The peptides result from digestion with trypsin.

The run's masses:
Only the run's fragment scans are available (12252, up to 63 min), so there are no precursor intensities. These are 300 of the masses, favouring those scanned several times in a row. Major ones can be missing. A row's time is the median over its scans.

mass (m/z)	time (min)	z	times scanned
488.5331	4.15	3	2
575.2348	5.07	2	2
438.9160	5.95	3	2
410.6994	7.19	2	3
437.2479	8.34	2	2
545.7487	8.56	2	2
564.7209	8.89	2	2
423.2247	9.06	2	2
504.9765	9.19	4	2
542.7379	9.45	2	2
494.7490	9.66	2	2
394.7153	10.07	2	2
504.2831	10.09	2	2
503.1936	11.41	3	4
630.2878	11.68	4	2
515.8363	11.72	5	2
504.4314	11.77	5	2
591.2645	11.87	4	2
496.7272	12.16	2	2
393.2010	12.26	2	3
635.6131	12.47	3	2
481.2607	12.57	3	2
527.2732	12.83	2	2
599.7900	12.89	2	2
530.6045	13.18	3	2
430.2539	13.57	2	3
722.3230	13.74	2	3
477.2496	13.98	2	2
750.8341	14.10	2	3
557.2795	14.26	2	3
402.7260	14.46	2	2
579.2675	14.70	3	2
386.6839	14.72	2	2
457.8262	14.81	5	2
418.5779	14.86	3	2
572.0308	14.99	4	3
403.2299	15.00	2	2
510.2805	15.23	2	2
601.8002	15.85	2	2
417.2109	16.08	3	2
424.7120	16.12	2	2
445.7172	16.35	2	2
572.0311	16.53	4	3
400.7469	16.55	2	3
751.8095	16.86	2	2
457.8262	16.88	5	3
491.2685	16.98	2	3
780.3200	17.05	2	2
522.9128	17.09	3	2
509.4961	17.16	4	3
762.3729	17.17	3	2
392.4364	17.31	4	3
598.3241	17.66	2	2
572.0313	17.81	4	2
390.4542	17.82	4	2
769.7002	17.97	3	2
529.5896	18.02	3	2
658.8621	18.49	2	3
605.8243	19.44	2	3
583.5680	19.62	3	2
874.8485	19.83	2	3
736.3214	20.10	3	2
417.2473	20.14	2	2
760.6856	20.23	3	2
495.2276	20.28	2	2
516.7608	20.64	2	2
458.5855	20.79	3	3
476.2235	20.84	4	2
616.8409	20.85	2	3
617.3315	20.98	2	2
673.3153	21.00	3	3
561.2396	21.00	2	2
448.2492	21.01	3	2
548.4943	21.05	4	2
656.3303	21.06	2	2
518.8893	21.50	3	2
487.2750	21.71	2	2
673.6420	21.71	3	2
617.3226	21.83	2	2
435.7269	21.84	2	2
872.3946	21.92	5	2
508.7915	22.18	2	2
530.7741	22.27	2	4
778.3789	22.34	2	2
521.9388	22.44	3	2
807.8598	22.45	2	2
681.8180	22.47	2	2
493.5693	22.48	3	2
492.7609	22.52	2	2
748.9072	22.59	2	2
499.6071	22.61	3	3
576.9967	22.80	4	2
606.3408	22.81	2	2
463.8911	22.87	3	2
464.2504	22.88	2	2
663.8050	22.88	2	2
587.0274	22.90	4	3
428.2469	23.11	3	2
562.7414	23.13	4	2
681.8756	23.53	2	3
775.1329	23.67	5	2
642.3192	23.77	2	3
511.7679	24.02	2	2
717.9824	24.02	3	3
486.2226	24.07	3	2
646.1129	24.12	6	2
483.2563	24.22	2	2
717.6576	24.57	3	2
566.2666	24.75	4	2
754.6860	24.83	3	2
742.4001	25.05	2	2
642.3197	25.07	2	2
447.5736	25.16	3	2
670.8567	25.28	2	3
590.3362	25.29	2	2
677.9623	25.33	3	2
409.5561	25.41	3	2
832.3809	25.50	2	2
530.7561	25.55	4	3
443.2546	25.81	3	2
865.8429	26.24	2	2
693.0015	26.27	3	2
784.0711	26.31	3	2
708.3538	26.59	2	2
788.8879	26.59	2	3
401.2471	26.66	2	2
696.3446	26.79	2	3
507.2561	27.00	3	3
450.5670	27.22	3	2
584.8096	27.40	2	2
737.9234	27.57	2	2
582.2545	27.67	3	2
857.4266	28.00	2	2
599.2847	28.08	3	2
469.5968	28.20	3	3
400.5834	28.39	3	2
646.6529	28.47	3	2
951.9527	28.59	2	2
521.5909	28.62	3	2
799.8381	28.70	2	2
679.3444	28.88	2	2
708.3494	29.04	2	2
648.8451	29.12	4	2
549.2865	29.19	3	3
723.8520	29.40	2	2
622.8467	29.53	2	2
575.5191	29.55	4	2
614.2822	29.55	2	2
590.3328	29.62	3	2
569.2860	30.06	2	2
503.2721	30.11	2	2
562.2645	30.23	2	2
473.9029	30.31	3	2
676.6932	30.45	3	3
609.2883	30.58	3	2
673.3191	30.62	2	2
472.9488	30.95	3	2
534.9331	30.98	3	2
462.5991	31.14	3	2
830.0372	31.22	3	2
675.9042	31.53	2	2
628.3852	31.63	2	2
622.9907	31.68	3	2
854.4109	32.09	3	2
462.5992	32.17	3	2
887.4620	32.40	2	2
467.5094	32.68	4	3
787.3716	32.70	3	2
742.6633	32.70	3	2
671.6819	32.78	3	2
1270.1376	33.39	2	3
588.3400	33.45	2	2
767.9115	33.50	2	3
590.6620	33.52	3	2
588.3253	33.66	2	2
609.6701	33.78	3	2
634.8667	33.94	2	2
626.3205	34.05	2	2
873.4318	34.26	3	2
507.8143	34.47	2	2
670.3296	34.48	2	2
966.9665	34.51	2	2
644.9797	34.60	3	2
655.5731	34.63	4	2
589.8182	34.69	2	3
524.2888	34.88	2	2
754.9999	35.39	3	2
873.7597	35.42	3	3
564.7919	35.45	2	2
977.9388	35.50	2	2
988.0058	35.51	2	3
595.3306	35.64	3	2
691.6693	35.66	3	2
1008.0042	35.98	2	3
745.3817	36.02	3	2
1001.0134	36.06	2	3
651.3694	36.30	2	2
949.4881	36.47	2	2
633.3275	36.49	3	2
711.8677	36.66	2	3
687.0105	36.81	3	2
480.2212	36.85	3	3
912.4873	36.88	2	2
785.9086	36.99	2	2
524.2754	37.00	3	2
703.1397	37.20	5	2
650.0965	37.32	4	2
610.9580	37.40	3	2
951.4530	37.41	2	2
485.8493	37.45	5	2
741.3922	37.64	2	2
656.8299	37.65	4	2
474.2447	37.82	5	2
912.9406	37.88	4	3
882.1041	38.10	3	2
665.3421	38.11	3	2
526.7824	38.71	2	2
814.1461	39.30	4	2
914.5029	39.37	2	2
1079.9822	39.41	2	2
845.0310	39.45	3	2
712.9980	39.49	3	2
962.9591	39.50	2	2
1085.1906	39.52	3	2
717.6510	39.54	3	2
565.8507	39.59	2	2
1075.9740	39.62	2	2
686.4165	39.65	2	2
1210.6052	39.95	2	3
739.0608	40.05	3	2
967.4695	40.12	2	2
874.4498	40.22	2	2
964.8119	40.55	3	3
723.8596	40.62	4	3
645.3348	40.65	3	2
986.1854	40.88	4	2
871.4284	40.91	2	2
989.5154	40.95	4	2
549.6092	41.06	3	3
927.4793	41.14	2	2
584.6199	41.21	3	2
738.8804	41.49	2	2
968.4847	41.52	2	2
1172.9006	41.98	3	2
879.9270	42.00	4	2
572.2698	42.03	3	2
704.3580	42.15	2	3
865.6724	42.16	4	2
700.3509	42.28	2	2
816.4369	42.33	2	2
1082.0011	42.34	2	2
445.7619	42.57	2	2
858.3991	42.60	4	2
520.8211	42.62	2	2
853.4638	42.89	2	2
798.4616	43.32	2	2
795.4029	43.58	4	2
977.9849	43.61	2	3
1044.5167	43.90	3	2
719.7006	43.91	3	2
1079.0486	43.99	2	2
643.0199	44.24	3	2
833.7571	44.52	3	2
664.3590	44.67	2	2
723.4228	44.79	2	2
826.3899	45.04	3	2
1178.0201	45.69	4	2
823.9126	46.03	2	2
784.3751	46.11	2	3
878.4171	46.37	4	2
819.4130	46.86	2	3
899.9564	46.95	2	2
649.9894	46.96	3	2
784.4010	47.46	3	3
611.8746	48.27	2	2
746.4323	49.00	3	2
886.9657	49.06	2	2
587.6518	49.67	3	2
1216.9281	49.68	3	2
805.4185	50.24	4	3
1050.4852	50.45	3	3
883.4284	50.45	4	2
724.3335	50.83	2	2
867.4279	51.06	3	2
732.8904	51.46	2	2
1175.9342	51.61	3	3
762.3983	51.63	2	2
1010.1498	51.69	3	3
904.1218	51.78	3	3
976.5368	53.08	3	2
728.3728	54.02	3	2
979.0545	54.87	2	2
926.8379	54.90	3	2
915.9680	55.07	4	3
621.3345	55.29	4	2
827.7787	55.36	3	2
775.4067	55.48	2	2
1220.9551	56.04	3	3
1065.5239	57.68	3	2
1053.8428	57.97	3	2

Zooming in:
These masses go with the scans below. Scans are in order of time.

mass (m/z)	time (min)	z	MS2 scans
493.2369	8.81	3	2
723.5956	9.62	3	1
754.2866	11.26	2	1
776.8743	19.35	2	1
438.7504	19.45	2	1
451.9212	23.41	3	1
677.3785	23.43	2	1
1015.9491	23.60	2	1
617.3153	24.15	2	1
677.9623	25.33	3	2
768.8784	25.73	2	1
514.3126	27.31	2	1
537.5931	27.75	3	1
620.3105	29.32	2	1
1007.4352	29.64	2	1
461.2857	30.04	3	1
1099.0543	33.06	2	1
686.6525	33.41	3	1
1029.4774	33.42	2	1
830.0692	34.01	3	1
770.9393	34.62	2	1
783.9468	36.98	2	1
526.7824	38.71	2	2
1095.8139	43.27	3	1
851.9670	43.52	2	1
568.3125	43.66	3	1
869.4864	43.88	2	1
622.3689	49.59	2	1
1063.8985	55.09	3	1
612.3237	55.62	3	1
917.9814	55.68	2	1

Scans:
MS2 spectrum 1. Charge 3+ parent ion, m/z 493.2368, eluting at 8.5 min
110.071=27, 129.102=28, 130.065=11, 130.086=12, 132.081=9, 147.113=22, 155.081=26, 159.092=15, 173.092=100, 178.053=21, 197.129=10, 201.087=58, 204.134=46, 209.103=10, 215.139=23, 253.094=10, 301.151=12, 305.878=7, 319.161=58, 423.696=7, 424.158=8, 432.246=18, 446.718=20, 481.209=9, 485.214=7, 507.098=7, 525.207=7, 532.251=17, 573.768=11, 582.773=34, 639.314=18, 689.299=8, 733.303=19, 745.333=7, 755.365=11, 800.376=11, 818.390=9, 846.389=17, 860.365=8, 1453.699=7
Peptide call: AEITGNHDAHLN[Deamidated]GK (confidence 0.99)
Peaks accounted for: H immonium at 110.07, y1-18 at 129.10, y1-17 at 130.09, y1 at 147.11, a2 at 173.09, internal-IT-18 at 197.13, b2 at 201.09, y2 at 204.13, internal-AH at 209.10, internal-IT at 215.14, internal-HD at 253.09, y3-18 at 301.15, y3 at 319.16, internal-GNHD at 424.16, y4 at 432.25, y8^2 at 446.72, y10^2 at 532.25, y11-18^2 at 573.77, y11^2 at 582.77, y12^2 at 639.31, y7 at 755.37

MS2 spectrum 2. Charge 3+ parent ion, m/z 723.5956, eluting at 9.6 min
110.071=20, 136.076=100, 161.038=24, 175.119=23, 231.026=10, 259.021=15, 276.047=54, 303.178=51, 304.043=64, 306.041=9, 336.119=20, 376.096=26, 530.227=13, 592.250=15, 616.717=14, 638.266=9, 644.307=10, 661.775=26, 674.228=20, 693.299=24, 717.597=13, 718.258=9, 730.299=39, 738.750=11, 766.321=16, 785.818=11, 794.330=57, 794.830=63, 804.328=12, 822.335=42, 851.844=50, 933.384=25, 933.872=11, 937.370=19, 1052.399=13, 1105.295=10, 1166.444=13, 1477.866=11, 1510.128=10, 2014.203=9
Peptide call: no reliable match

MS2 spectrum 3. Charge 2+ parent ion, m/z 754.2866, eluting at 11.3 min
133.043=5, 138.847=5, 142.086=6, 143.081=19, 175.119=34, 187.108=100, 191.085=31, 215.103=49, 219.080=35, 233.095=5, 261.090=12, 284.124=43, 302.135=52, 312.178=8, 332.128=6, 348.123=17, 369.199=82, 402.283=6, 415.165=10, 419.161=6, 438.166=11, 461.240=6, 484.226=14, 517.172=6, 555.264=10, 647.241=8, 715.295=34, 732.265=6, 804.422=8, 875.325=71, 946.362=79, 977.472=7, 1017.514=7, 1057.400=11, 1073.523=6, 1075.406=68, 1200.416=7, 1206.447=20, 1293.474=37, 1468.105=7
Peptide call: DVSMEAC[Carbamidomethyl]C[Carbamidomethyl]ADGHR (confidence 0.99)
Peaks accounted for: C(cam) immonium at 133.04, y1 at 175.12, a2 at 187.11, internal-SM-28 at 191.09, b2 at 215.10, internal-SM at 219.08, internal-ME-28 at 233.10, internal-ME at 261.09, b3-18 at 284.12, b3 at 302.14, y2 at 312.18, internal-MEA at 332.13, internal-SME at 348.12, y3 at 369.20, b4-18 at 415.17, internal-SMEA at 419.16, y7^2 at 438.17, y4 at 484.23, y5 at 555.26, y11^2 at 647.24, y6 at 715.30, y7 at 875.33, y8 at 946.36, y9-18 at 1057.40, y9 at 1075.41, y10 at 1206.45, y11 at 1293.47

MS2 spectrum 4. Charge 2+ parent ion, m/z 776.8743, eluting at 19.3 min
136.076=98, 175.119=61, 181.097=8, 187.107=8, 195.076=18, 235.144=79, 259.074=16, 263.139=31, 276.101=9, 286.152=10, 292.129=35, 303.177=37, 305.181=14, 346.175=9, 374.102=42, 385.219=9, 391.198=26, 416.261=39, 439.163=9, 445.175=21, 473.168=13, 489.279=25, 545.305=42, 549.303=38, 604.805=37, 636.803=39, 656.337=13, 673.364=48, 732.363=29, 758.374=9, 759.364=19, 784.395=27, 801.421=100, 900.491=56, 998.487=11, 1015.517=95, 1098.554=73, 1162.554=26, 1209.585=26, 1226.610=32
Peptide call: VYQM[Oxidation]DVQQELQR (confidence 0.99)
Peaks accounted for: Y immonium at 136.08, y1 at 175.12, a2 at 235.14, b2 at 263.14, internal-QM[Oxidation] at 276.10, y2-17 at 286.15, internal-YQ at 292.13, y2 at 303.18, b3 at 391.20, y3 at 416.26, internal-YQM[Oxidation] at 439.16, y4 at 545.31, y10-18^2 at 636.80, y5-17 at 656.34, y5 at 673.36, y6-17 at 784.40, y6 at 801.42, y7 at 900.49, y8-17 at 998.49, y8 at 1015.52, y9-64 at 1098.55, y9 at 1162.55, y10-64 at 1226.61

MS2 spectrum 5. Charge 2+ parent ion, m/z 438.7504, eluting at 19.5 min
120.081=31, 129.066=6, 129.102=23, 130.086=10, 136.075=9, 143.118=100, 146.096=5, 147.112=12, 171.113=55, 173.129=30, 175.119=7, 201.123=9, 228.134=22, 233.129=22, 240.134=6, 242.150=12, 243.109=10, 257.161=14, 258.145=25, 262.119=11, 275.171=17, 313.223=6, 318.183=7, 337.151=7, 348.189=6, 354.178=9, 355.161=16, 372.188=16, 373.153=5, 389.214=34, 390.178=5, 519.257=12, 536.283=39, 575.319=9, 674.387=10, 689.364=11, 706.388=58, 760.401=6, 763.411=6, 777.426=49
Peptide call: VAGLFNQK (confidence 0.99)
Peaks accounted for: F immonium at 120.08, internal-AG at 129.07, y1-18 at 129.10, y1-17 at 130.09, a2 at 143.12, y1 at 147.11, b2 at 171.11, b3 at 228.13, internal-AGL at 242.15, internal-NQ at 243.11, y2-18 at 257.16, y2-17 at 258.15, internal-FN at 262.12, y2 at 275.17, internal-GLF at 318.18, y3-17 at 372.19, y3 at 389.21, internal-FNQ at 390.18, y4-17 at 519.26, y4 at 536.28, y6-17 at 689.36, y6 at 706.39, y7-17 at 760.40, y7 at 777.43

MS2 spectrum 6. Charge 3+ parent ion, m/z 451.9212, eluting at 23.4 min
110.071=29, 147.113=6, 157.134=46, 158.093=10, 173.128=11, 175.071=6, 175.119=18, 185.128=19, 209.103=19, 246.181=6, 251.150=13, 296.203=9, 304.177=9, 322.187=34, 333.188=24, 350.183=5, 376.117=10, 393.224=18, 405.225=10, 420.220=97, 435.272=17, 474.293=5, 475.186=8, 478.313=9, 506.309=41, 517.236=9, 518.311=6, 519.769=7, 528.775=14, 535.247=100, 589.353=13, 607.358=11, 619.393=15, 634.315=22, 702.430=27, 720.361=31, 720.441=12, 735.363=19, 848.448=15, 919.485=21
Peptide call: IAIHALTVDSGTR (confidence 0.99)
Peaks accounted for: H immonium at 110.07, a2 at 157.13, y1-17 at 158.09, y1 at 175.12, b2 at 185.13, internal-HA at 209.10, internal-IH at 251.15, internal-AIH at 322.19, y3 at 333.19, internal-AIHA at 393.22, y4 at 420.22, b4 at 435.27, a5 at 478.31, b5 at 506.31, y5-18 at 517.24, y10-18^2 at 519.77, y10^2 at 528.78, y5 at 535.25, b6 at 619.39, y6 at 634.32, b7-18 at 702.43, b7 at 720.44, y7 at 735.36, y8 at 848.45, y9 at 919.49

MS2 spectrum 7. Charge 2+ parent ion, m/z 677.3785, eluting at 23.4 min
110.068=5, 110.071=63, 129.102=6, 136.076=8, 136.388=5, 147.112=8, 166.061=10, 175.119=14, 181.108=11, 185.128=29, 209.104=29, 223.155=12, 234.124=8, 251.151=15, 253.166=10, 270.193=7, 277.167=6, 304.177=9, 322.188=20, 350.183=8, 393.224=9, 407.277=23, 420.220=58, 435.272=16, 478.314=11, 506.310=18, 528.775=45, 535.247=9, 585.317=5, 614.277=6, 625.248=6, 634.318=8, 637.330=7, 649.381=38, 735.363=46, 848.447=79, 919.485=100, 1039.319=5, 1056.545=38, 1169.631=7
Same neutral mass as scan 6, at another charge and at about the same time. The peaks in common include that scan's y1, y4, y5, y6, y7, y8, y9 and y10^2.
Peptide call: IAIHALTVDSGTR (confidence 0.99)
Peaks accounted for: H immonium at 110.07, y1 at 175.12, internal-HA-28 at 181.11, b2 at 185.13, internal-HA at 209.10, internal-IH-28 at 223.16, internal-IH at 251.15, internal-AIH at 322.19, internal-AIHA at 393.22, a4 at 407.28, y4 at 420.22, b4 at 435.27, a5 at 478.31, b5 at 506.31, y10^2 at 528.78, y5 at 535.25, y11^2 at 585.32, y6 at 634.32, y7 at 735.36, y8 at 848.45, y9 at 919.49, y10 at 1056.55, y11 at 1169.63

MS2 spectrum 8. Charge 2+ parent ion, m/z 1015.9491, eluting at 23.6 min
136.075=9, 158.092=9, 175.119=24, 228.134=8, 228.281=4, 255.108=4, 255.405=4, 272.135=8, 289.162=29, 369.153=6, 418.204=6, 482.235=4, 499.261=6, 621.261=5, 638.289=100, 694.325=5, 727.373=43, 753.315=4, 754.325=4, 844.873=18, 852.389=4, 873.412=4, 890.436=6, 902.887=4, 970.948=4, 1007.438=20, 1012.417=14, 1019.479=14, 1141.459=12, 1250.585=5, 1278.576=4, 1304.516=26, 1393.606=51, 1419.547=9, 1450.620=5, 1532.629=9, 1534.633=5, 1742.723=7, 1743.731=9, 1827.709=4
Peptide call: LNDRLDYEC[Carbamidomethyl]VDGYENR (confidence 0.99)
Peaks accounted for: Y immonium at 136.08, y1-17 at 158.09, y1 at 175.12, b2 at 228.13, y2-17 at 272.14, y2 at 289.16, y3 at 418.20, b4-17 at 482.24, b4 at 499.26, y5-17 at 621.26, y5 at 638.29, b6 at 727.37, y6 at 753.32, y13^2 at 844.87, y7 at 852.39, b7-17 at 873.41, b7 at 890.44, prec-17^2 at 1007.44, y8 at 1012.42, b8 at 1019.48, y9 at 1141.46, a10 at 1250.59, b10 at 1278.58, y10 at 1304.52, b11 at 1393.61, y11 at 1419.55, b12 at 1450.62, y12 at 1532.63, b14 at 1742.72, b14 iso1 at 1743.73

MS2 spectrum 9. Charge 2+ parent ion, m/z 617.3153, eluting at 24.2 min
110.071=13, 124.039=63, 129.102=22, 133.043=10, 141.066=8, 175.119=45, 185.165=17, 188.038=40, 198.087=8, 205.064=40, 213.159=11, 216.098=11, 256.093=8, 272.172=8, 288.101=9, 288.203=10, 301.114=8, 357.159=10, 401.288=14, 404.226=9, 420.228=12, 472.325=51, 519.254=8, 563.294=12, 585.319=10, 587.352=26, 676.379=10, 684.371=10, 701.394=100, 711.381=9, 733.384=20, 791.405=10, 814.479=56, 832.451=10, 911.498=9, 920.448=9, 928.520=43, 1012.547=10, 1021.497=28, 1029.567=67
Peptide call: GM[Oxidation]TNINDALLR (confidence 0.99)
Peaks accounted for: b2-64 at 141.07, y1 at 175.12, internal-TN-18 at 198.09, b2 at 205.06, internal-TN at 216.10, b3-18 at 288.10, y2 at 288.20, internal-NDA at 301.11, y3 at 401.29, y4 at 472.33, prec-64^2 at 585.32, y5 at 587.35, y6-17 at 684.37, y6 at 701.39, y7 at 814.48, y8-17 at 911.50, y8 at 928.52, y9-17 at 1012.55, y9 at 1029.57
Apparently also in the isolation window: VLTEDIYQPR [z=2] - b2 at 213.16, y2 at 272.17, y4 at 563.29, y5 at 676.38, y6 at 791.41, y7 at 920.45, y8 at 1021.50

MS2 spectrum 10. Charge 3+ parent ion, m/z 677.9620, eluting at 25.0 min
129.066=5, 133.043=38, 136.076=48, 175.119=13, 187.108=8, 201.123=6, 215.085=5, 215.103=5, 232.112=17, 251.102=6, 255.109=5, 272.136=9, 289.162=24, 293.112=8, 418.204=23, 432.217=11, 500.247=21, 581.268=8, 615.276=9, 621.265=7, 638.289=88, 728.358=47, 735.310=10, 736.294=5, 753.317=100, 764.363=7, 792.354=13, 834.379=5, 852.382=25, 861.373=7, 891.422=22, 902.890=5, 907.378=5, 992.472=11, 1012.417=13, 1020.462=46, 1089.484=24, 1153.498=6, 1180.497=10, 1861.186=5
Relative to scan 8, this peptide measures about 0.98 Da heavier. Shared peaks include that scan's y1, y2, y3, y5, y6, y7 and y8. Moved by the same mass: scan 8's b4 to 500.25, b6 to 728.36, b7 to 891.42, b8 to 1020.46.
Peptide call: LN[Deamidated]DRLDYEC[Carbamidomethyl]VDGYENR (confidence 0.90)
Peaks accounted for: C(cam) immonium at 133.04, Y immonium at 136.08, y1 at 175.12, internal-VD-28 at 187.11, a2 at 201.12, internal-VD at 215.10, y2-17 at 272.14, y2 at 289.16, internal-YE at 293.11, y3 at 418.20, b4 at 500.25, y4 at 581.27, y5-17 at 621.27, y5 at 638.29, b6 at 728.36, y6-18 at 735.31, y6-17 at 736.29, y6 at 753.32, y7-18 at 834.38, y7 at 852.38, b7 at 891.42, a8 at 992.47, y8 at 1012.42, b8 at 1020.46, b9 at 1180.50

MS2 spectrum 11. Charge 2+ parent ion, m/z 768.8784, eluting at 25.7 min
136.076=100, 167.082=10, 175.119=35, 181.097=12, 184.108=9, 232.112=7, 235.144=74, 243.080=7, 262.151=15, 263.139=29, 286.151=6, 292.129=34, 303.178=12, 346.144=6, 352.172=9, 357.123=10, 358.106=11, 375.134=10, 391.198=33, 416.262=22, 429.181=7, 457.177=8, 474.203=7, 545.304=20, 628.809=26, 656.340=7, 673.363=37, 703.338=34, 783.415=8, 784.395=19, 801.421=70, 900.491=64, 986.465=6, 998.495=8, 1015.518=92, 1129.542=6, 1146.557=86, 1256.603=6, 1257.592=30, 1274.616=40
Relative to scan 4, the neutral mass is about 15.99 Da lighter. Recurring here: scan 4's y1, y2, y3, y4, y5, y6, y7 and y8. Moved by the same mass: that scan's y9 to 1146.56.
Peptide call: VYQMDVQQELQR (confidence 0.99)
Peaks accounted for: Y immonium at 136.08, y1 at 175.12, a2 at 235.14, b2 at 263.14, y2-17 at 286.15, internal-YQ at 292.13, y2 at 303.18, internal-MDV at 346.14, internal-QMD at 375.13, b3 at 391.20, y3 at 416.26, internal-QMDV at 474.20, y4 at 545.30, y10-18^2 at 628.81, y5-17 at 656.34, y5 at 673.36, y6-18 at 783.42, y6-17 at 784.40, y6 at 801.42, y7 at 900.49, y8-17 at 998.50, y8 at 1015.52, y9 at 1146.56, y10-18 at 1256.60, y10-17 at 1257.59, y10 at 1274.62

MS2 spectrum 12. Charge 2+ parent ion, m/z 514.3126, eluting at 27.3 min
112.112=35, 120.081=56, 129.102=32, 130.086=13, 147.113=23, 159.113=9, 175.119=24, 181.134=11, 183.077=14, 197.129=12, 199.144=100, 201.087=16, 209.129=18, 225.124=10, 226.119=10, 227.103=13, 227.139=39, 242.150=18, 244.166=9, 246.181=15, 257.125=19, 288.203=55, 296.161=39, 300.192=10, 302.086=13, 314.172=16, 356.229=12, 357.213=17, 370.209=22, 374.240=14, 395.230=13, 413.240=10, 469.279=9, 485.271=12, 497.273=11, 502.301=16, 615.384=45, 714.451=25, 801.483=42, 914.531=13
Peptide call: [Delta:H(2)C(2)]-LSSVLQQVK (confidence 0.75); or something else (confidence 0.25)
Peaks accounted for: a1 at 112.11, y1-18 at 129.10, y1-17 at 130.09, y1 at 147.11, a2 at 199.14, b2-18 at 209.13, b2 at 227.14, internal-LQ at 242.15, y2 at 246.18, internal-QQ at 257.13, b3-18 at 296.16, internal-SVL at 300.19, b3 at 314.17, y3-18 at 356.23, y3-17 at 357.21, internal-LQQ at 370.21, y3 at 374.24, b4-18 at 395.23, b4 at 413.24, internal-VLQQ at 469.28, y4-17 at 485.27, y4 at 502.30, y5 at 615.38, y6 at 714.45, y7 at 801.48

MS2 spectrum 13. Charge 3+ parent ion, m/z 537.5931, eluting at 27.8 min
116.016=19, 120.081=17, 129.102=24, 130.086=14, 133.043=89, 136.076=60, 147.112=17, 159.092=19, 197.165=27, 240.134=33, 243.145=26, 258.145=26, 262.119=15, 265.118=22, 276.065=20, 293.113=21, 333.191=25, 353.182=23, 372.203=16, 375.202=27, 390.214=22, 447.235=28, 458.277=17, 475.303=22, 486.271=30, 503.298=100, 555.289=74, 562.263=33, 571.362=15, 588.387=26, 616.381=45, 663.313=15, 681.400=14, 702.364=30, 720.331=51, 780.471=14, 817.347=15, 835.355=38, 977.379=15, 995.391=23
Peptide call: KNFLIC[Carbamidomethyl]DGTDNWK (confidence 0.99)
Peaks accounted for: F immonium at 120.08, y1-18 at 129.10, y1-17 at 130.09, C(cam) immonium at 133.04, y1 at 147.11, W immonium at 159.09, b2 at 243.15, internal-NF at 262.12, internal-C[Carbamidomethyl]D at 276.07, y2 at 333.19, b3-18 at 372.20, internal-NFL at 375.20, b3 at 390.21, y3 at 447.24, a4 at 475.30, b4-17 at 486.27, b4 at 503.30, y4 at 562.26, a5 at 588.39, b5 at 616.38, y5 at 663.31, y6 at 720.33, y7-18 at 817.35, y7 at 835.36, y8-18 at 977.38, y8 at 995.39

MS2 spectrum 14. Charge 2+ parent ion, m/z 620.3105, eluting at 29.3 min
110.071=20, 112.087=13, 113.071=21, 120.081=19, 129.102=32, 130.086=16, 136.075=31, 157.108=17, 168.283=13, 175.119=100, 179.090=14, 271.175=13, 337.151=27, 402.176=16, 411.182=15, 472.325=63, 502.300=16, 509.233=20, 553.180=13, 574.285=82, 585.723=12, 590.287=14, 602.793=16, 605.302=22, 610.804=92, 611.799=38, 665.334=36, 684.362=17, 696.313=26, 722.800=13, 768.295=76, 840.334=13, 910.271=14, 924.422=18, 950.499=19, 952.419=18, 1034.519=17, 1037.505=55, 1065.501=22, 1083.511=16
Peptide call: not identified

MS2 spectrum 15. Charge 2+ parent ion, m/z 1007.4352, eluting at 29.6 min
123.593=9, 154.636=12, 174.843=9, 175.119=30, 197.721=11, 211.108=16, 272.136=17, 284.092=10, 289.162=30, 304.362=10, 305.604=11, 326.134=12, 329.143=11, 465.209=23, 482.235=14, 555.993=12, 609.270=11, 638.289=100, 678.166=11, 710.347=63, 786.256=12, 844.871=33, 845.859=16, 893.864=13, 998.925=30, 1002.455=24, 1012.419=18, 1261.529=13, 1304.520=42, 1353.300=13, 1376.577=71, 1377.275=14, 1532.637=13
Compared with scan 8, this peptide measures about 17.03 Da lighter. The peaks in common include that scan's y1, y2, y5, y8, y10, y12 and y13^2. Shifted by that mass: that scan's b2 to 211.11, b4 to 482.24, b6 to 710.35, b8 to 1002.46, b11 to 1376.58.
Peptide call: LN[Ammonia-loss]DRLDYEC[Carbamidomethyl]VDGYENR (confidence 0.70); or something else (confidence 0.30)
Peaks accounted for: y1 at 175.12, b2 at 211.11, y2-17 at 272.14, y2 at 289.16, b3 at 326.13, b4-17 at 465.21, b4 at 482.24, y5 at 638.29, b6 at 710.35, y13^2 at 844.87, y14-17^2 at 893.86, prec-17^2 at 998.93, b8 at 1002.46, y8 at 1012.42, y10 at 1304.52, b11 at 1376.58, y12 at 1532.64

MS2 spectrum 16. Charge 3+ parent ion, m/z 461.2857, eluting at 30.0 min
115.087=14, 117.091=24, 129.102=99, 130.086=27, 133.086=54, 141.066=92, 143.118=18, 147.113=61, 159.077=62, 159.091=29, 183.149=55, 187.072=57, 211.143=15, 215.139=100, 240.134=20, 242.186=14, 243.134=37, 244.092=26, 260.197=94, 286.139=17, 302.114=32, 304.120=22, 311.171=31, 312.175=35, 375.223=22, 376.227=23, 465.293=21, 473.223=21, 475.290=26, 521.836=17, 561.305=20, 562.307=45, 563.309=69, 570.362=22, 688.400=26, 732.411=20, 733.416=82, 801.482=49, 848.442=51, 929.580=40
Peptide call: LEPLKLNVGGTIK (confidence 0.99)
Peaks accounted for: y1-18 at 129.10, y1-17 at 130.09, y1 at 147.11, a2 at 215.14, y2-18 at 242.19, b2 at 243.13, y2 at 260.20, y9^2 at 465.29, y5 at 475.29, y10^2 at 521.84, y11^2 at 570.36, y7 at 688.40, y8 at 801.48, y9 at 929.58

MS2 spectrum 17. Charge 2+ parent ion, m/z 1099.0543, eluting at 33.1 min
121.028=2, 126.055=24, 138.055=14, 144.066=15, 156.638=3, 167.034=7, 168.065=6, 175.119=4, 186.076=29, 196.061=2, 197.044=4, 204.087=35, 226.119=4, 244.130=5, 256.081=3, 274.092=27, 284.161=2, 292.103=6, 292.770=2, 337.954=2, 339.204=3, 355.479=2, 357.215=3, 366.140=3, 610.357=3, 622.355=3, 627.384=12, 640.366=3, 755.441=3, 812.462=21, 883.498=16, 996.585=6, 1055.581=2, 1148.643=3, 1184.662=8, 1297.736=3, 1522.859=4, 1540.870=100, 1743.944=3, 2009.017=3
Peptide call: AATLSTLAGQPLLER and O-linked sugar of composition HexNAc1Hex1NeuAc1 (+656.228 Da), position not fixed by the fragments (confidence 0.90)
Peaks accounted for: HexNAc fragment oxonium at 138.06, HexNAc fragment oxonium at 144.07, HexNAc-2H2O oxonium at 168.07, y1 at 175.12, HexNAc-H2O oxonium at 186.08, HexNAc oxonium at 204.09, b3-18 at 226.12, b3 at 244.13, NeuAc-H2O oxonium at 274.09, NeuAc oxonium at 292.10, b4-18 at 339.20, b4 at 357.22, HexHexNAc oxonium at 366.14, y5-17 at 610.36, y5 at 627.38, b7-18 at 640.37, y6 at 755.44, y7 at 812.46, y8 at 883.50, y9 at 996.59, y11 at 1184.66, y12 at 1297.74, Y0 at 1540.87, Y1 at 1743.94

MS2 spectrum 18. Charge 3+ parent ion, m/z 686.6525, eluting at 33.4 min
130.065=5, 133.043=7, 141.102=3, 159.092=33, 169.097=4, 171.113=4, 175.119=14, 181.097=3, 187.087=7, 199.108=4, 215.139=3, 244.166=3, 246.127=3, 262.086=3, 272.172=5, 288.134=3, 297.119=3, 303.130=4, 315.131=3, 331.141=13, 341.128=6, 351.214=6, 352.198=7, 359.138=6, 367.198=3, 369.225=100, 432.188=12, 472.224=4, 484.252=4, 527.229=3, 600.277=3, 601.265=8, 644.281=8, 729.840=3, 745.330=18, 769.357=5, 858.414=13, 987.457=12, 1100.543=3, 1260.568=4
Peptide call: SGWTPAPTC[Carbamidomethyl]IEITC[Carbamidomethyl]DPPR (confidence 0.99)
Peaks accounted for: C(cam) immonium at 133.04, internal-PA-28 at 141.10, W immonium at 159.09, internal-PA at 169.10, internal-TP-28 at 171.11, y1 at 175.12, internal-TP-18 at 181.10, internal-TP at 199.11, internal-IT at 215.14, internal-TC[Carbamidomethyl] at 262.09, y2 at 272.17, internal-WT at 288.13, b3 at 331.14, internal-PTC[Carbamidomethyl]-18 at 341.13, y3-18 at 351.21, y3-17 at 352.20, internal-PTC[Carbamidomethyl] at 359.14, internal-TPAP at 367.20, y3 at 369.23, b4 at 432.19, internal-PTC[Carbamidomethyl]I at 472.22, y4 at 484.25, internal-PAPTC[Carbamidomethyl] at 527.23, b6 at 600.28, internal-PTC[Carbamidomethyl]IE at 601.27, y5 at 644.28, y12^2 at 729.84, y6 at 745.33, y7 at 858.41, y8 at 987.46, y9 at 1100.54, y10 at 1260.57

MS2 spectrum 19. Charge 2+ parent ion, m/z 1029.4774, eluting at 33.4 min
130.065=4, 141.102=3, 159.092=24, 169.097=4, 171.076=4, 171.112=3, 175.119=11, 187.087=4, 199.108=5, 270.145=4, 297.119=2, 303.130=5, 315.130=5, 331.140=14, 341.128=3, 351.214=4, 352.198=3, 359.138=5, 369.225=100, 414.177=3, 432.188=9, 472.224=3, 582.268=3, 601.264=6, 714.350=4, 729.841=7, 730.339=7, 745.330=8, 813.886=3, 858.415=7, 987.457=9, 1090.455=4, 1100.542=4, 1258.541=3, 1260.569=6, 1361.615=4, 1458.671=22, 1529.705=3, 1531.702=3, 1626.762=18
The same neutral mass as scan 18, at another charge and at about the same time. The peaks in common include that scan's y1, y3, y6, y7, y8, y9, y10 and y12^2.
Peptide call: SGWTPAPTC[Carbamidomethyl]IEITC[Carbamidomethyl]DPPR (confidence 0.99)
Peaks accounted for: internal-PA-28 at 141.10, W immonium at 159.09, internal-PA at 169.10, internal-TP-28 at 171.11, y1 at 175.12, internal-TP at 199.11, internal-TPA at 270.15, b3 at 331.14, internal-PTC[Carbamidomethyl]-18 at 341.13, y3-18 at 351.21, y3-17 at 352.20, internal-PTC[Carbamidomethyl] at 359.14, y3 at 369.23, b4-18 at 414.18, b4 at 432.19, internal-PTC[Carbamidomethyl]I at 472.22, b6-18 at 582.27, internal-PTC[Carbamidomethyl]IE at 601.26, internal-PTC[Carbamidomethyl]IEI at 714.35, y12^2 at 729.84, y12^2 iso1 at 730.34, y6 at 745.33, y14^2 at 813.89, y7 at 858.42, y8 at 987.46, y9 at 1100.54, y10 at 1260.57, y11 at 1361.62, y12 at 1458.67, y13 at 1529.71, y14 at 1626.76

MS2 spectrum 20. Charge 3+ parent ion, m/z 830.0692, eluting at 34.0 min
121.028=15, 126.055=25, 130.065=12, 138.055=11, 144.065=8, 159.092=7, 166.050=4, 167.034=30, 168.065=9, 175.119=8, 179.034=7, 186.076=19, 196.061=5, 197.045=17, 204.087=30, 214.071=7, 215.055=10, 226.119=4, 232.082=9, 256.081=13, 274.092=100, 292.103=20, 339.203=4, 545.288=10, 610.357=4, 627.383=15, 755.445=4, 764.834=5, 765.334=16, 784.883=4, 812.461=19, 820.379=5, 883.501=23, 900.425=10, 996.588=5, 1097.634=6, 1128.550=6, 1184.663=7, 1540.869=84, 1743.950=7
Peptide call: AATLSTLAGQPLLER with O-linked sugar of composition HexNAc1Hex1NeuAc2 (+947.323 Da) (unlocalised) (confidence 0.90)
Peaks accounted for: HexNAc fragment oxonium at 138.06, HexNAc fragment oxonium at 144.07, HexNAc-2H2O oxonium at 168.07, y1 at 175.12, HexNAc-H2O oxonium at 186.08, HexNAc oxonium at 204.09, b3-18 at 226.12, NeuAc-H2O oxonium at 274.09, NeuAc oxonium at 292.10, b4-18 at 339.20, b6 at 545.29, y5-17 at 610.36, y5 at 627.38, y6 at 755.45, y7 at 812.46, y8 at 883.50, y9 at 996.59, y10 at 1097.63, y11 at 1184.66, Y0 at 1540.87, Y1 at 1743.95

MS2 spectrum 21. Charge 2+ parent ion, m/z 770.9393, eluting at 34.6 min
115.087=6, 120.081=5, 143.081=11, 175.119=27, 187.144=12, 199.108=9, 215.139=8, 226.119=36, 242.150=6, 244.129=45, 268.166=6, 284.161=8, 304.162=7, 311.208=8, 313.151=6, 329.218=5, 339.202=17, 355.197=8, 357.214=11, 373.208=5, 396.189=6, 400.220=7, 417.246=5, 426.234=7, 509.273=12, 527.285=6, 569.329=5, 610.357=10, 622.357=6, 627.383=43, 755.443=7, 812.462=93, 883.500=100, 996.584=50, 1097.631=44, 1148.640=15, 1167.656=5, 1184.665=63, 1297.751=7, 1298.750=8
Peptide call: AATLSTLAGQPLLER (confidence 0.99)
Peaks accounted for: a2 at 115.09, b2 at 143.08, y1 at 175.12, internal-TL-28 at 187.14, internal-TL at 215.14, b3-18 at 226.12, internal-LAG at 242.15, b3 at 244.13, y2 at 304.16, a4 at 329.22, b4-18 at 339.20, b4 at 357.21, internal-ATLS at 373.21, y3-17 at 400.22, y3 at 417.25, b5-18 at 426.23, b6-18 at 527.29, y5-17 at 610.36, y5 at 627.38, y6 at 755.44, y7 at 812.46, y8 at 883.50, y9 at 996.58, y10 at 1097.63, y11 at 1184.67, y12 at 1297.75, y12 iso1 at 1298.75

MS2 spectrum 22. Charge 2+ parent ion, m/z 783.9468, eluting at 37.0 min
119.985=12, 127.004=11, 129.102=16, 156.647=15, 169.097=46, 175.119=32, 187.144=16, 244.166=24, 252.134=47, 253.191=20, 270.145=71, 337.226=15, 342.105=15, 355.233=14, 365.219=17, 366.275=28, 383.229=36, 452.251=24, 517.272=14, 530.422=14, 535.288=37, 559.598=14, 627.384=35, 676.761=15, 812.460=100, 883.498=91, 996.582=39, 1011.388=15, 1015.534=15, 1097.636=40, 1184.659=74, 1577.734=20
Relative to scan 21, the neutral mass is about 26.02 Da heavier. Shared peaks include that scan's y1, y5, y8, y9, y10 and y11. Shifted by that mass: that scan's b2 to 169.10, b3 to 270.15, b4 to 383.23.
Peptide call: [Delta:H(2)C(2)]-AATLSTLAGQPLLER (confidence 0.85); or something else (confidence 0.15)
Peaks accounted for: b2 at 169.10, y1 at 175.12, b3-18 at 252.13, b3 at 270.15, a4 at 355.23, b4-18 at 365.22, b4 at 383.23, b5-18 at 452.25, y5 at 627.38, y8 at 883.50, y9 at 996.58, y10 at 1097.64, y11 at 1184.66

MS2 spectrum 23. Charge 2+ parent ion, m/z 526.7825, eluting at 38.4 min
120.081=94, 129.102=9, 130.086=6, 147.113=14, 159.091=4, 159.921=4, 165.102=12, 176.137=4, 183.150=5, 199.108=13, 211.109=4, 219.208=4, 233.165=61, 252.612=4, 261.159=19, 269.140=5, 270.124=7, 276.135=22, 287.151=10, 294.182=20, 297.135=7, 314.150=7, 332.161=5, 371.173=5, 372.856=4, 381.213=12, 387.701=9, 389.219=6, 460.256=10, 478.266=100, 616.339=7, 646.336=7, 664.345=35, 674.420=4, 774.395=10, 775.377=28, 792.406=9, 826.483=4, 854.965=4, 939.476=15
Peptide call: IFQWPSFK (confidence 0.99)
Peaks accounted for: F immonium at 120.08, y1-18 at 129.10, y1-17 at 130.09, y1 at 147.11, W immonium at 159.09, a2 at 233.17, b2 at 261.16, internal-FQ at 276.14, y2 at 294.18, internal-PSF-18 at 314.15, internal-PSF at 332.16, internal-WPS at 371.17, y3 at 381.21, y6-18^2 at 387.70, b3 at 389.22, y4-18 at 460.26, y4 at 478.27, y5-18 at 646.34, y5 at 664.35, y6-18 at 774.40, y6-17 at 775.38, y6 at 792.41, y7 at 939.48

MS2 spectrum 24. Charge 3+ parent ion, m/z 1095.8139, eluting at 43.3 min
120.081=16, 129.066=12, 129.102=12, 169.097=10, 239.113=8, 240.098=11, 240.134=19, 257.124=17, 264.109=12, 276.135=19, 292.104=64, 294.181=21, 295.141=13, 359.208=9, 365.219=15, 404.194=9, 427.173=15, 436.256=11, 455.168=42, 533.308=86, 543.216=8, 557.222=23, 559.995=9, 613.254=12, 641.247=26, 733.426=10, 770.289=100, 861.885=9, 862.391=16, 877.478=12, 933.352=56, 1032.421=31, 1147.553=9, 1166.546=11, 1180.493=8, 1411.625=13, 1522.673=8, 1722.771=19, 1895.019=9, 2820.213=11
Peptide call: GN[Ammonia-loss]HYWEYVFQQQPSQEDC[Carbamidomethyl]EGSSLPAAFK (confidence 0.70); or something else (confidence 0.30)
Peaks accounted for: F immonium at 120.08, y1-18 at 129.10, internal-PA at 169.10, internal-PAA at 240.13, internal-QQ at 257.12, a3 at 264.11, internal-FQ at 276.14, b3 at 292.10, y2 at 294.18, y3 at 365.22, internal-FQQ at 404.19, a4 at 427.17, y4 at 436.26, b4 at 455.17, y5 at 533.31, internal-PSQED at 557.22, a5 at 613.25, b5 at 641.25, y7 at 733.43, b6 at 770.29, y16^2 at 861.89, y16^2 iso1 at 862.39, y9 at 877.48, b7 at 933.35, b8 at 1032.42, y11 at 1166.55, y16 at 1722.77

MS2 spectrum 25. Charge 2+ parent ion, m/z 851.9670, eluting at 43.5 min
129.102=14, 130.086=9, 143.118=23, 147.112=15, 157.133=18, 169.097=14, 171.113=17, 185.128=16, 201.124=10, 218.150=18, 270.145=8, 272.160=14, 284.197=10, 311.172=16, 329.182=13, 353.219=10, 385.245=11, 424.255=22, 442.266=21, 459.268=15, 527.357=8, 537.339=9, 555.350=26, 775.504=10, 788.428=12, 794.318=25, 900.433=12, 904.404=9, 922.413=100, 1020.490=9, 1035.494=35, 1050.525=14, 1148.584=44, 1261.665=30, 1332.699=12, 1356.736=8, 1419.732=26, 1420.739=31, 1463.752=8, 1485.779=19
Peptide call: GIISALLLPPETEEAK + a sodium ion in place of a proton (+21.982 Da) (site open) (confidence 0.90)
Peaks accounted for: y1-18 at 129.10, y1-17 at 130.09, a2 at 143.12, y1 at 147.11, internal-AL-28 at 157.13, b2 at 171.11, internal-AL at 185.13, y2-17 at 201.12, y2 at 218.15, internal-ISA at 272.16, b3 at 284.20, y3-18 at 329.18, b4-18 at 353.22, internal-IISA at 385.25, b5-18 at 424.26, b5 at 442.27, a6 at 527.36, b6-18 at 537.34, b6 at 555.35, y8-18 at 904.40, y8 at 922.41, y9 at 1035.49, y10 at 1148.58, y11 at 1261.67, y12 at 1332.70, b13 at 1356.74, y13 at 1419.73, y13 iso1 at 1420.74, b14 at 1485.78

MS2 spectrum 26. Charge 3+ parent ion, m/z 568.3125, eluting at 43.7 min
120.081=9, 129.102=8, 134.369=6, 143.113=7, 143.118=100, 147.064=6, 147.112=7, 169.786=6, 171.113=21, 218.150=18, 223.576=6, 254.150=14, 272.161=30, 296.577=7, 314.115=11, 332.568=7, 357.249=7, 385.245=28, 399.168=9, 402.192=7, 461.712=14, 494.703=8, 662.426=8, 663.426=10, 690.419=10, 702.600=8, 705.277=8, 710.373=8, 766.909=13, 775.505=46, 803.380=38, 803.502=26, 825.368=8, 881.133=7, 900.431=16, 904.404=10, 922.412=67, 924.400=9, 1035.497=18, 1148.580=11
Same neutral mass as scan 25, at another charge and at about the same time. Recurring here: that scan's b2, y1, y2, y8, y9 and y10.
Peptide call: GIISALLLPPETEEAK and a sodium ion in place of a proton (+21.982 Da), position not fixed by the fragments (confidence 0.90)
Peaks accounted for: y1-18 at 129.10, a2 at 143.12, y1 at 147.11, b2 at 171.11, y2 at 218.15, internal-ISA-18 at 254.15, internal-ISA at 272.16, internal-IISA at 385.25, y8^2 at 461.71, y13^2 at 710.37, y14^2 at 766.91, y7 at 825.37, y8-18 at 904.40, y8 at 922.41, y9 at 1035.50, y10 at 1148.58

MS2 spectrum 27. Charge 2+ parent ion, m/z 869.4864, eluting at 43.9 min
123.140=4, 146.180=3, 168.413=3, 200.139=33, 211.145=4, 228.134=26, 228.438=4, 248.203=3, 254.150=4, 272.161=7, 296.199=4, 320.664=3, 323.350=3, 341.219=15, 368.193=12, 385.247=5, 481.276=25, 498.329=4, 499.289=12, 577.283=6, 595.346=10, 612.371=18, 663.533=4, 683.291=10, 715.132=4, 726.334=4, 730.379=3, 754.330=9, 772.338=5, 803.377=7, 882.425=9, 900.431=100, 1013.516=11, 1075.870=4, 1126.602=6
Peptide call: [Carbamidomethyl]-GIISALLLPPETEEAK (confidence 0.75); or something else (confidence 0.25)
Peaks accounted for: a2 at 200.14, internal-LP at 211.15, b2 at 228.13, internal-ISA-18 at 254.15, internal-ISA at 272.16, b3 at 341.22, internal-IISA at 385.25, b5-18 at 481.28, b5 at 499.29, y5 at 577.28, b6 at 612.37, internal-PPETEE at 683.29, y7 at 803.38, y8-18 at 882.43, y8 at 900.43, y9 at 1013.52, y10 at 1126.60

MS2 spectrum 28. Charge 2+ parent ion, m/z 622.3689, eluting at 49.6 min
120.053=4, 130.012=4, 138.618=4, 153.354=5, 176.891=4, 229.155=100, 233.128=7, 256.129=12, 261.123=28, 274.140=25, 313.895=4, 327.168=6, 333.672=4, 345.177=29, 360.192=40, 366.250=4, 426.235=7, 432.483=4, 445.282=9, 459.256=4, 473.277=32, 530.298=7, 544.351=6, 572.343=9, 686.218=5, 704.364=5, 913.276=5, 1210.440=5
Peptide call: SSVAVPYVIVPL (confidence 0.90)
Peaks accounted for: y2 at 229.16, internal-PY-28 at 233.13, b3-18 at 256.13, internal-PY at 261.12, b3 at 274.14, b4-18 at 327.17, b4 at 345.18, internal-VPY at 360.19, b5-18 at 426.24, internal-PYVI at 473.28, internal-PYVIV at 572.34, b7 at 704.36

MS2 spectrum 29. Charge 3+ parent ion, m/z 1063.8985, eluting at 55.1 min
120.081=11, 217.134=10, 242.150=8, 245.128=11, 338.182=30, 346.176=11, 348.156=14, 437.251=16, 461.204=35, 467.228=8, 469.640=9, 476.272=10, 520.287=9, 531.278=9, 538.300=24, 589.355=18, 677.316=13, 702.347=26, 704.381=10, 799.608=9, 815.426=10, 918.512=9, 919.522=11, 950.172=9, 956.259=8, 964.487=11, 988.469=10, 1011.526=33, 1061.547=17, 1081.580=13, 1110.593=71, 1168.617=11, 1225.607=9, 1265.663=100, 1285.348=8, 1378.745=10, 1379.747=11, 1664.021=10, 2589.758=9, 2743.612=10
Peptide call: SIHVTPTFQVPFTDLQIPSYTLDLSEIK (confidence 0.90)
Peaks accounted for: F immonium at 120.08, internal-PF-28 at 217.13, internal-LQ at 242.15, internal-PF at 245.13, b3 at 338.18, internal-PTF at 346.18, internal-PSY at 348.16, b4 at 437.25, internal-PFTD at 461.20, y4 at 476.27, b5-18 at 520.29, b5 at 538.30, y5 at 589.36, internal-PSYTLD at 677.32, internal-PFTDLQ at 702.35, y6 at 704.38, y8 at 918.51, b9 at 1011.53, y9 at 1081.58, b10 at 1110.59, y10 at 1168.62, y11 at 1265.66, y12 at 1378.75, y12 iso1 at 1379.75

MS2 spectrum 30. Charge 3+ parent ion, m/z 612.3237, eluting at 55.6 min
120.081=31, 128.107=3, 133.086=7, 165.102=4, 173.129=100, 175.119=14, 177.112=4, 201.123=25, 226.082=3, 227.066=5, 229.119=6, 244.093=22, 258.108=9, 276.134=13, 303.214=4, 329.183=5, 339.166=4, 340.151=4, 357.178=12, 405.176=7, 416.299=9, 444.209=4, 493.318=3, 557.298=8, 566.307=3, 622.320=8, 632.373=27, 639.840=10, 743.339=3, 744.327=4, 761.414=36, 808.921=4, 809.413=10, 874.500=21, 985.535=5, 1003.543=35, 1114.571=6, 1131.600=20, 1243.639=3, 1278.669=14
Peptide call: SLQDIFQEIESELKR (confidence 0.99)
Peaks accounted for: F immonium at 120.08, a2 at 173.13, y1 at 175.12, b2 at 201.12, internal-DI at 229.12, internal-QD at 244.09, internal-QE at 258.11, internal-FQ at 276.13, y2 at 303.21, b3 at 329.18, internal-LQD at 357.18, internal-FQE at 405.18, y3 at 416.30, b4 at 444.21, b5 at 557.30, y9^2 at 566.31, y5 at 632.37, y10^2 at 639.84, y6 at 761.41, y13-18^2 at 808.92, y13-17^2 at 809.41, y7 at 874.50, y8-18 at 985.54, y8 at 1003.54, y9-17 at 1114.57, y9 at 1131.60, y10 at 1278.67

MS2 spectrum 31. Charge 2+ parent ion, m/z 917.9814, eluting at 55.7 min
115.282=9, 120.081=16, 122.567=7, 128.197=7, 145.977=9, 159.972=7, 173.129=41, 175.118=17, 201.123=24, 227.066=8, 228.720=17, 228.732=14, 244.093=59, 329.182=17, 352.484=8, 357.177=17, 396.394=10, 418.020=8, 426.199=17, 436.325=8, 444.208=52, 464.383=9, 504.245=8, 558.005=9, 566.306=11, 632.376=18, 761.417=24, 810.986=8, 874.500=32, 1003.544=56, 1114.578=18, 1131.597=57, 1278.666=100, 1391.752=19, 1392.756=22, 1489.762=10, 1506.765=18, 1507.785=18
The same neutral mass as scan 30, in a different charge state and at about the same time. The peaks in common include that scan's y1, y5, y6, y7, y8, y9, y9^2 and y10.
Peptide call: SLQDIFQEIESELKR (confidence 0.99)
Peaks accounted for: F immonium at 120.08, a2 at 173.13, y1 at 175.12, b2 at 201.12, internal-QD at 244.09, b3 at 329.18, internal-LQD at 357.18, b4-18 at 426.20, b4 at 444.21, internal-QDIF at 504.25, y9^2 at 566.31, y5 at 632.38, y6 at 761.42, y7 at 874.50, y8 at 1003.54, y9-17 at 1114.58, y9 at 1131.60, y10 at 1278.67, y11 at 1391.75, y11 iso1 at 1392.76, y12-17 at 1489.76, y12 at 1506.77

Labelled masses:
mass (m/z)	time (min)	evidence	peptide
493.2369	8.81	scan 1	AEITGNHDAHLN[Deamidated]GK
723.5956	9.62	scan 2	no label
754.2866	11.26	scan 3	DVSMEAC[Carbamidomethyl]C[Carbamidomethyl]ADGHR
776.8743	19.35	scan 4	VYQM[Oxidation]DVQQELQR
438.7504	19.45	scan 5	VAGLFNQK
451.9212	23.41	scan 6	IAIHALTVDSGTR
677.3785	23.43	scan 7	IAIHALTVDSGTR
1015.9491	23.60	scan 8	LNDRLDYEC[Carbamidomethyl]VDGYENR
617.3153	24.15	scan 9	GM[Oxidation]TNINDALLR
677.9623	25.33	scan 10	LN[Deamidated]DRLDYEC[Carbamidomethyl]VDGYENR
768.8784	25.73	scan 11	VYQMDVQQELQR
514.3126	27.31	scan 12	[Delta:H(2)C(2)]-LSSVLQQVK (uncertain)
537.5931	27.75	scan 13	KNFLIC[Carbamidomethyl]DGTDNWK
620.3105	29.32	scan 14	no label
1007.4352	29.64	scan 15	LN[Ammonia-loss]DRLDYEC[Carbamidomethyl]VDGYENR (uncertain)
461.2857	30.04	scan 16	LEPLKLNVGGTIK
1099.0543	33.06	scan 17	AATLSTLAGQPLLER plus O-linked sugar of composition HexNAc1Hex1NeuAc1 (+656.228 Da), site not determined
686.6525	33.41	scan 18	SGWTPAPTC[Carbamidomethyl]IEITC[Carbamidomethyl]DPPR
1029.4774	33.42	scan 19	SGWTPAPTC[Carbamidomethyl]IEITC[Carbamidomethyl]DPPR
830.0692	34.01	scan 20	AATLSTLAGQPLLER with O-linked sugar of composition HexNAc1Hex1NeuAc2 (+947.323 Da) (unlocalised)
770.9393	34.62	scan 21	AATLSTLAGQPLLER
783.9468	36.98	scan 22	[Delta:H(2)C(2)]-AATLSTLAGQPLLER
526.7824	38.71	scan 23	IFQWPSFK
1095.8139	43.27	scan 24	GN[Ammonia-loss]HYWEYVFQQQPSQEDC[Carbamidomethyl]EGSSLPAAFK (uncertain)
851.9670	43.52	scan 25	GIISALLLPPETEEAK + a sodium ion in place of a proton (+21.982 Da) (site open)
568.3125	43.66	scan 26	GIISALLLPPETEEAK, carrying a sodium ion in place of a proton (+21.982 Da) at an undetermined site
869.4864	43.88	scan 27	[Carbamidomethyl]-GIISALLLPPETEEAK (uncertain)
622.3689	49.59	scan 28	SSVAVPYVIVPL
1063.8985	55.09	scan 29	SIHVTPTFQVPFTDLQIPSYTLDLSEIK
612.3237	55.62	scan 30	SLQDIFQEIESELKR
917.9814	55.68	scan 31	SLQDIFQEIESELKR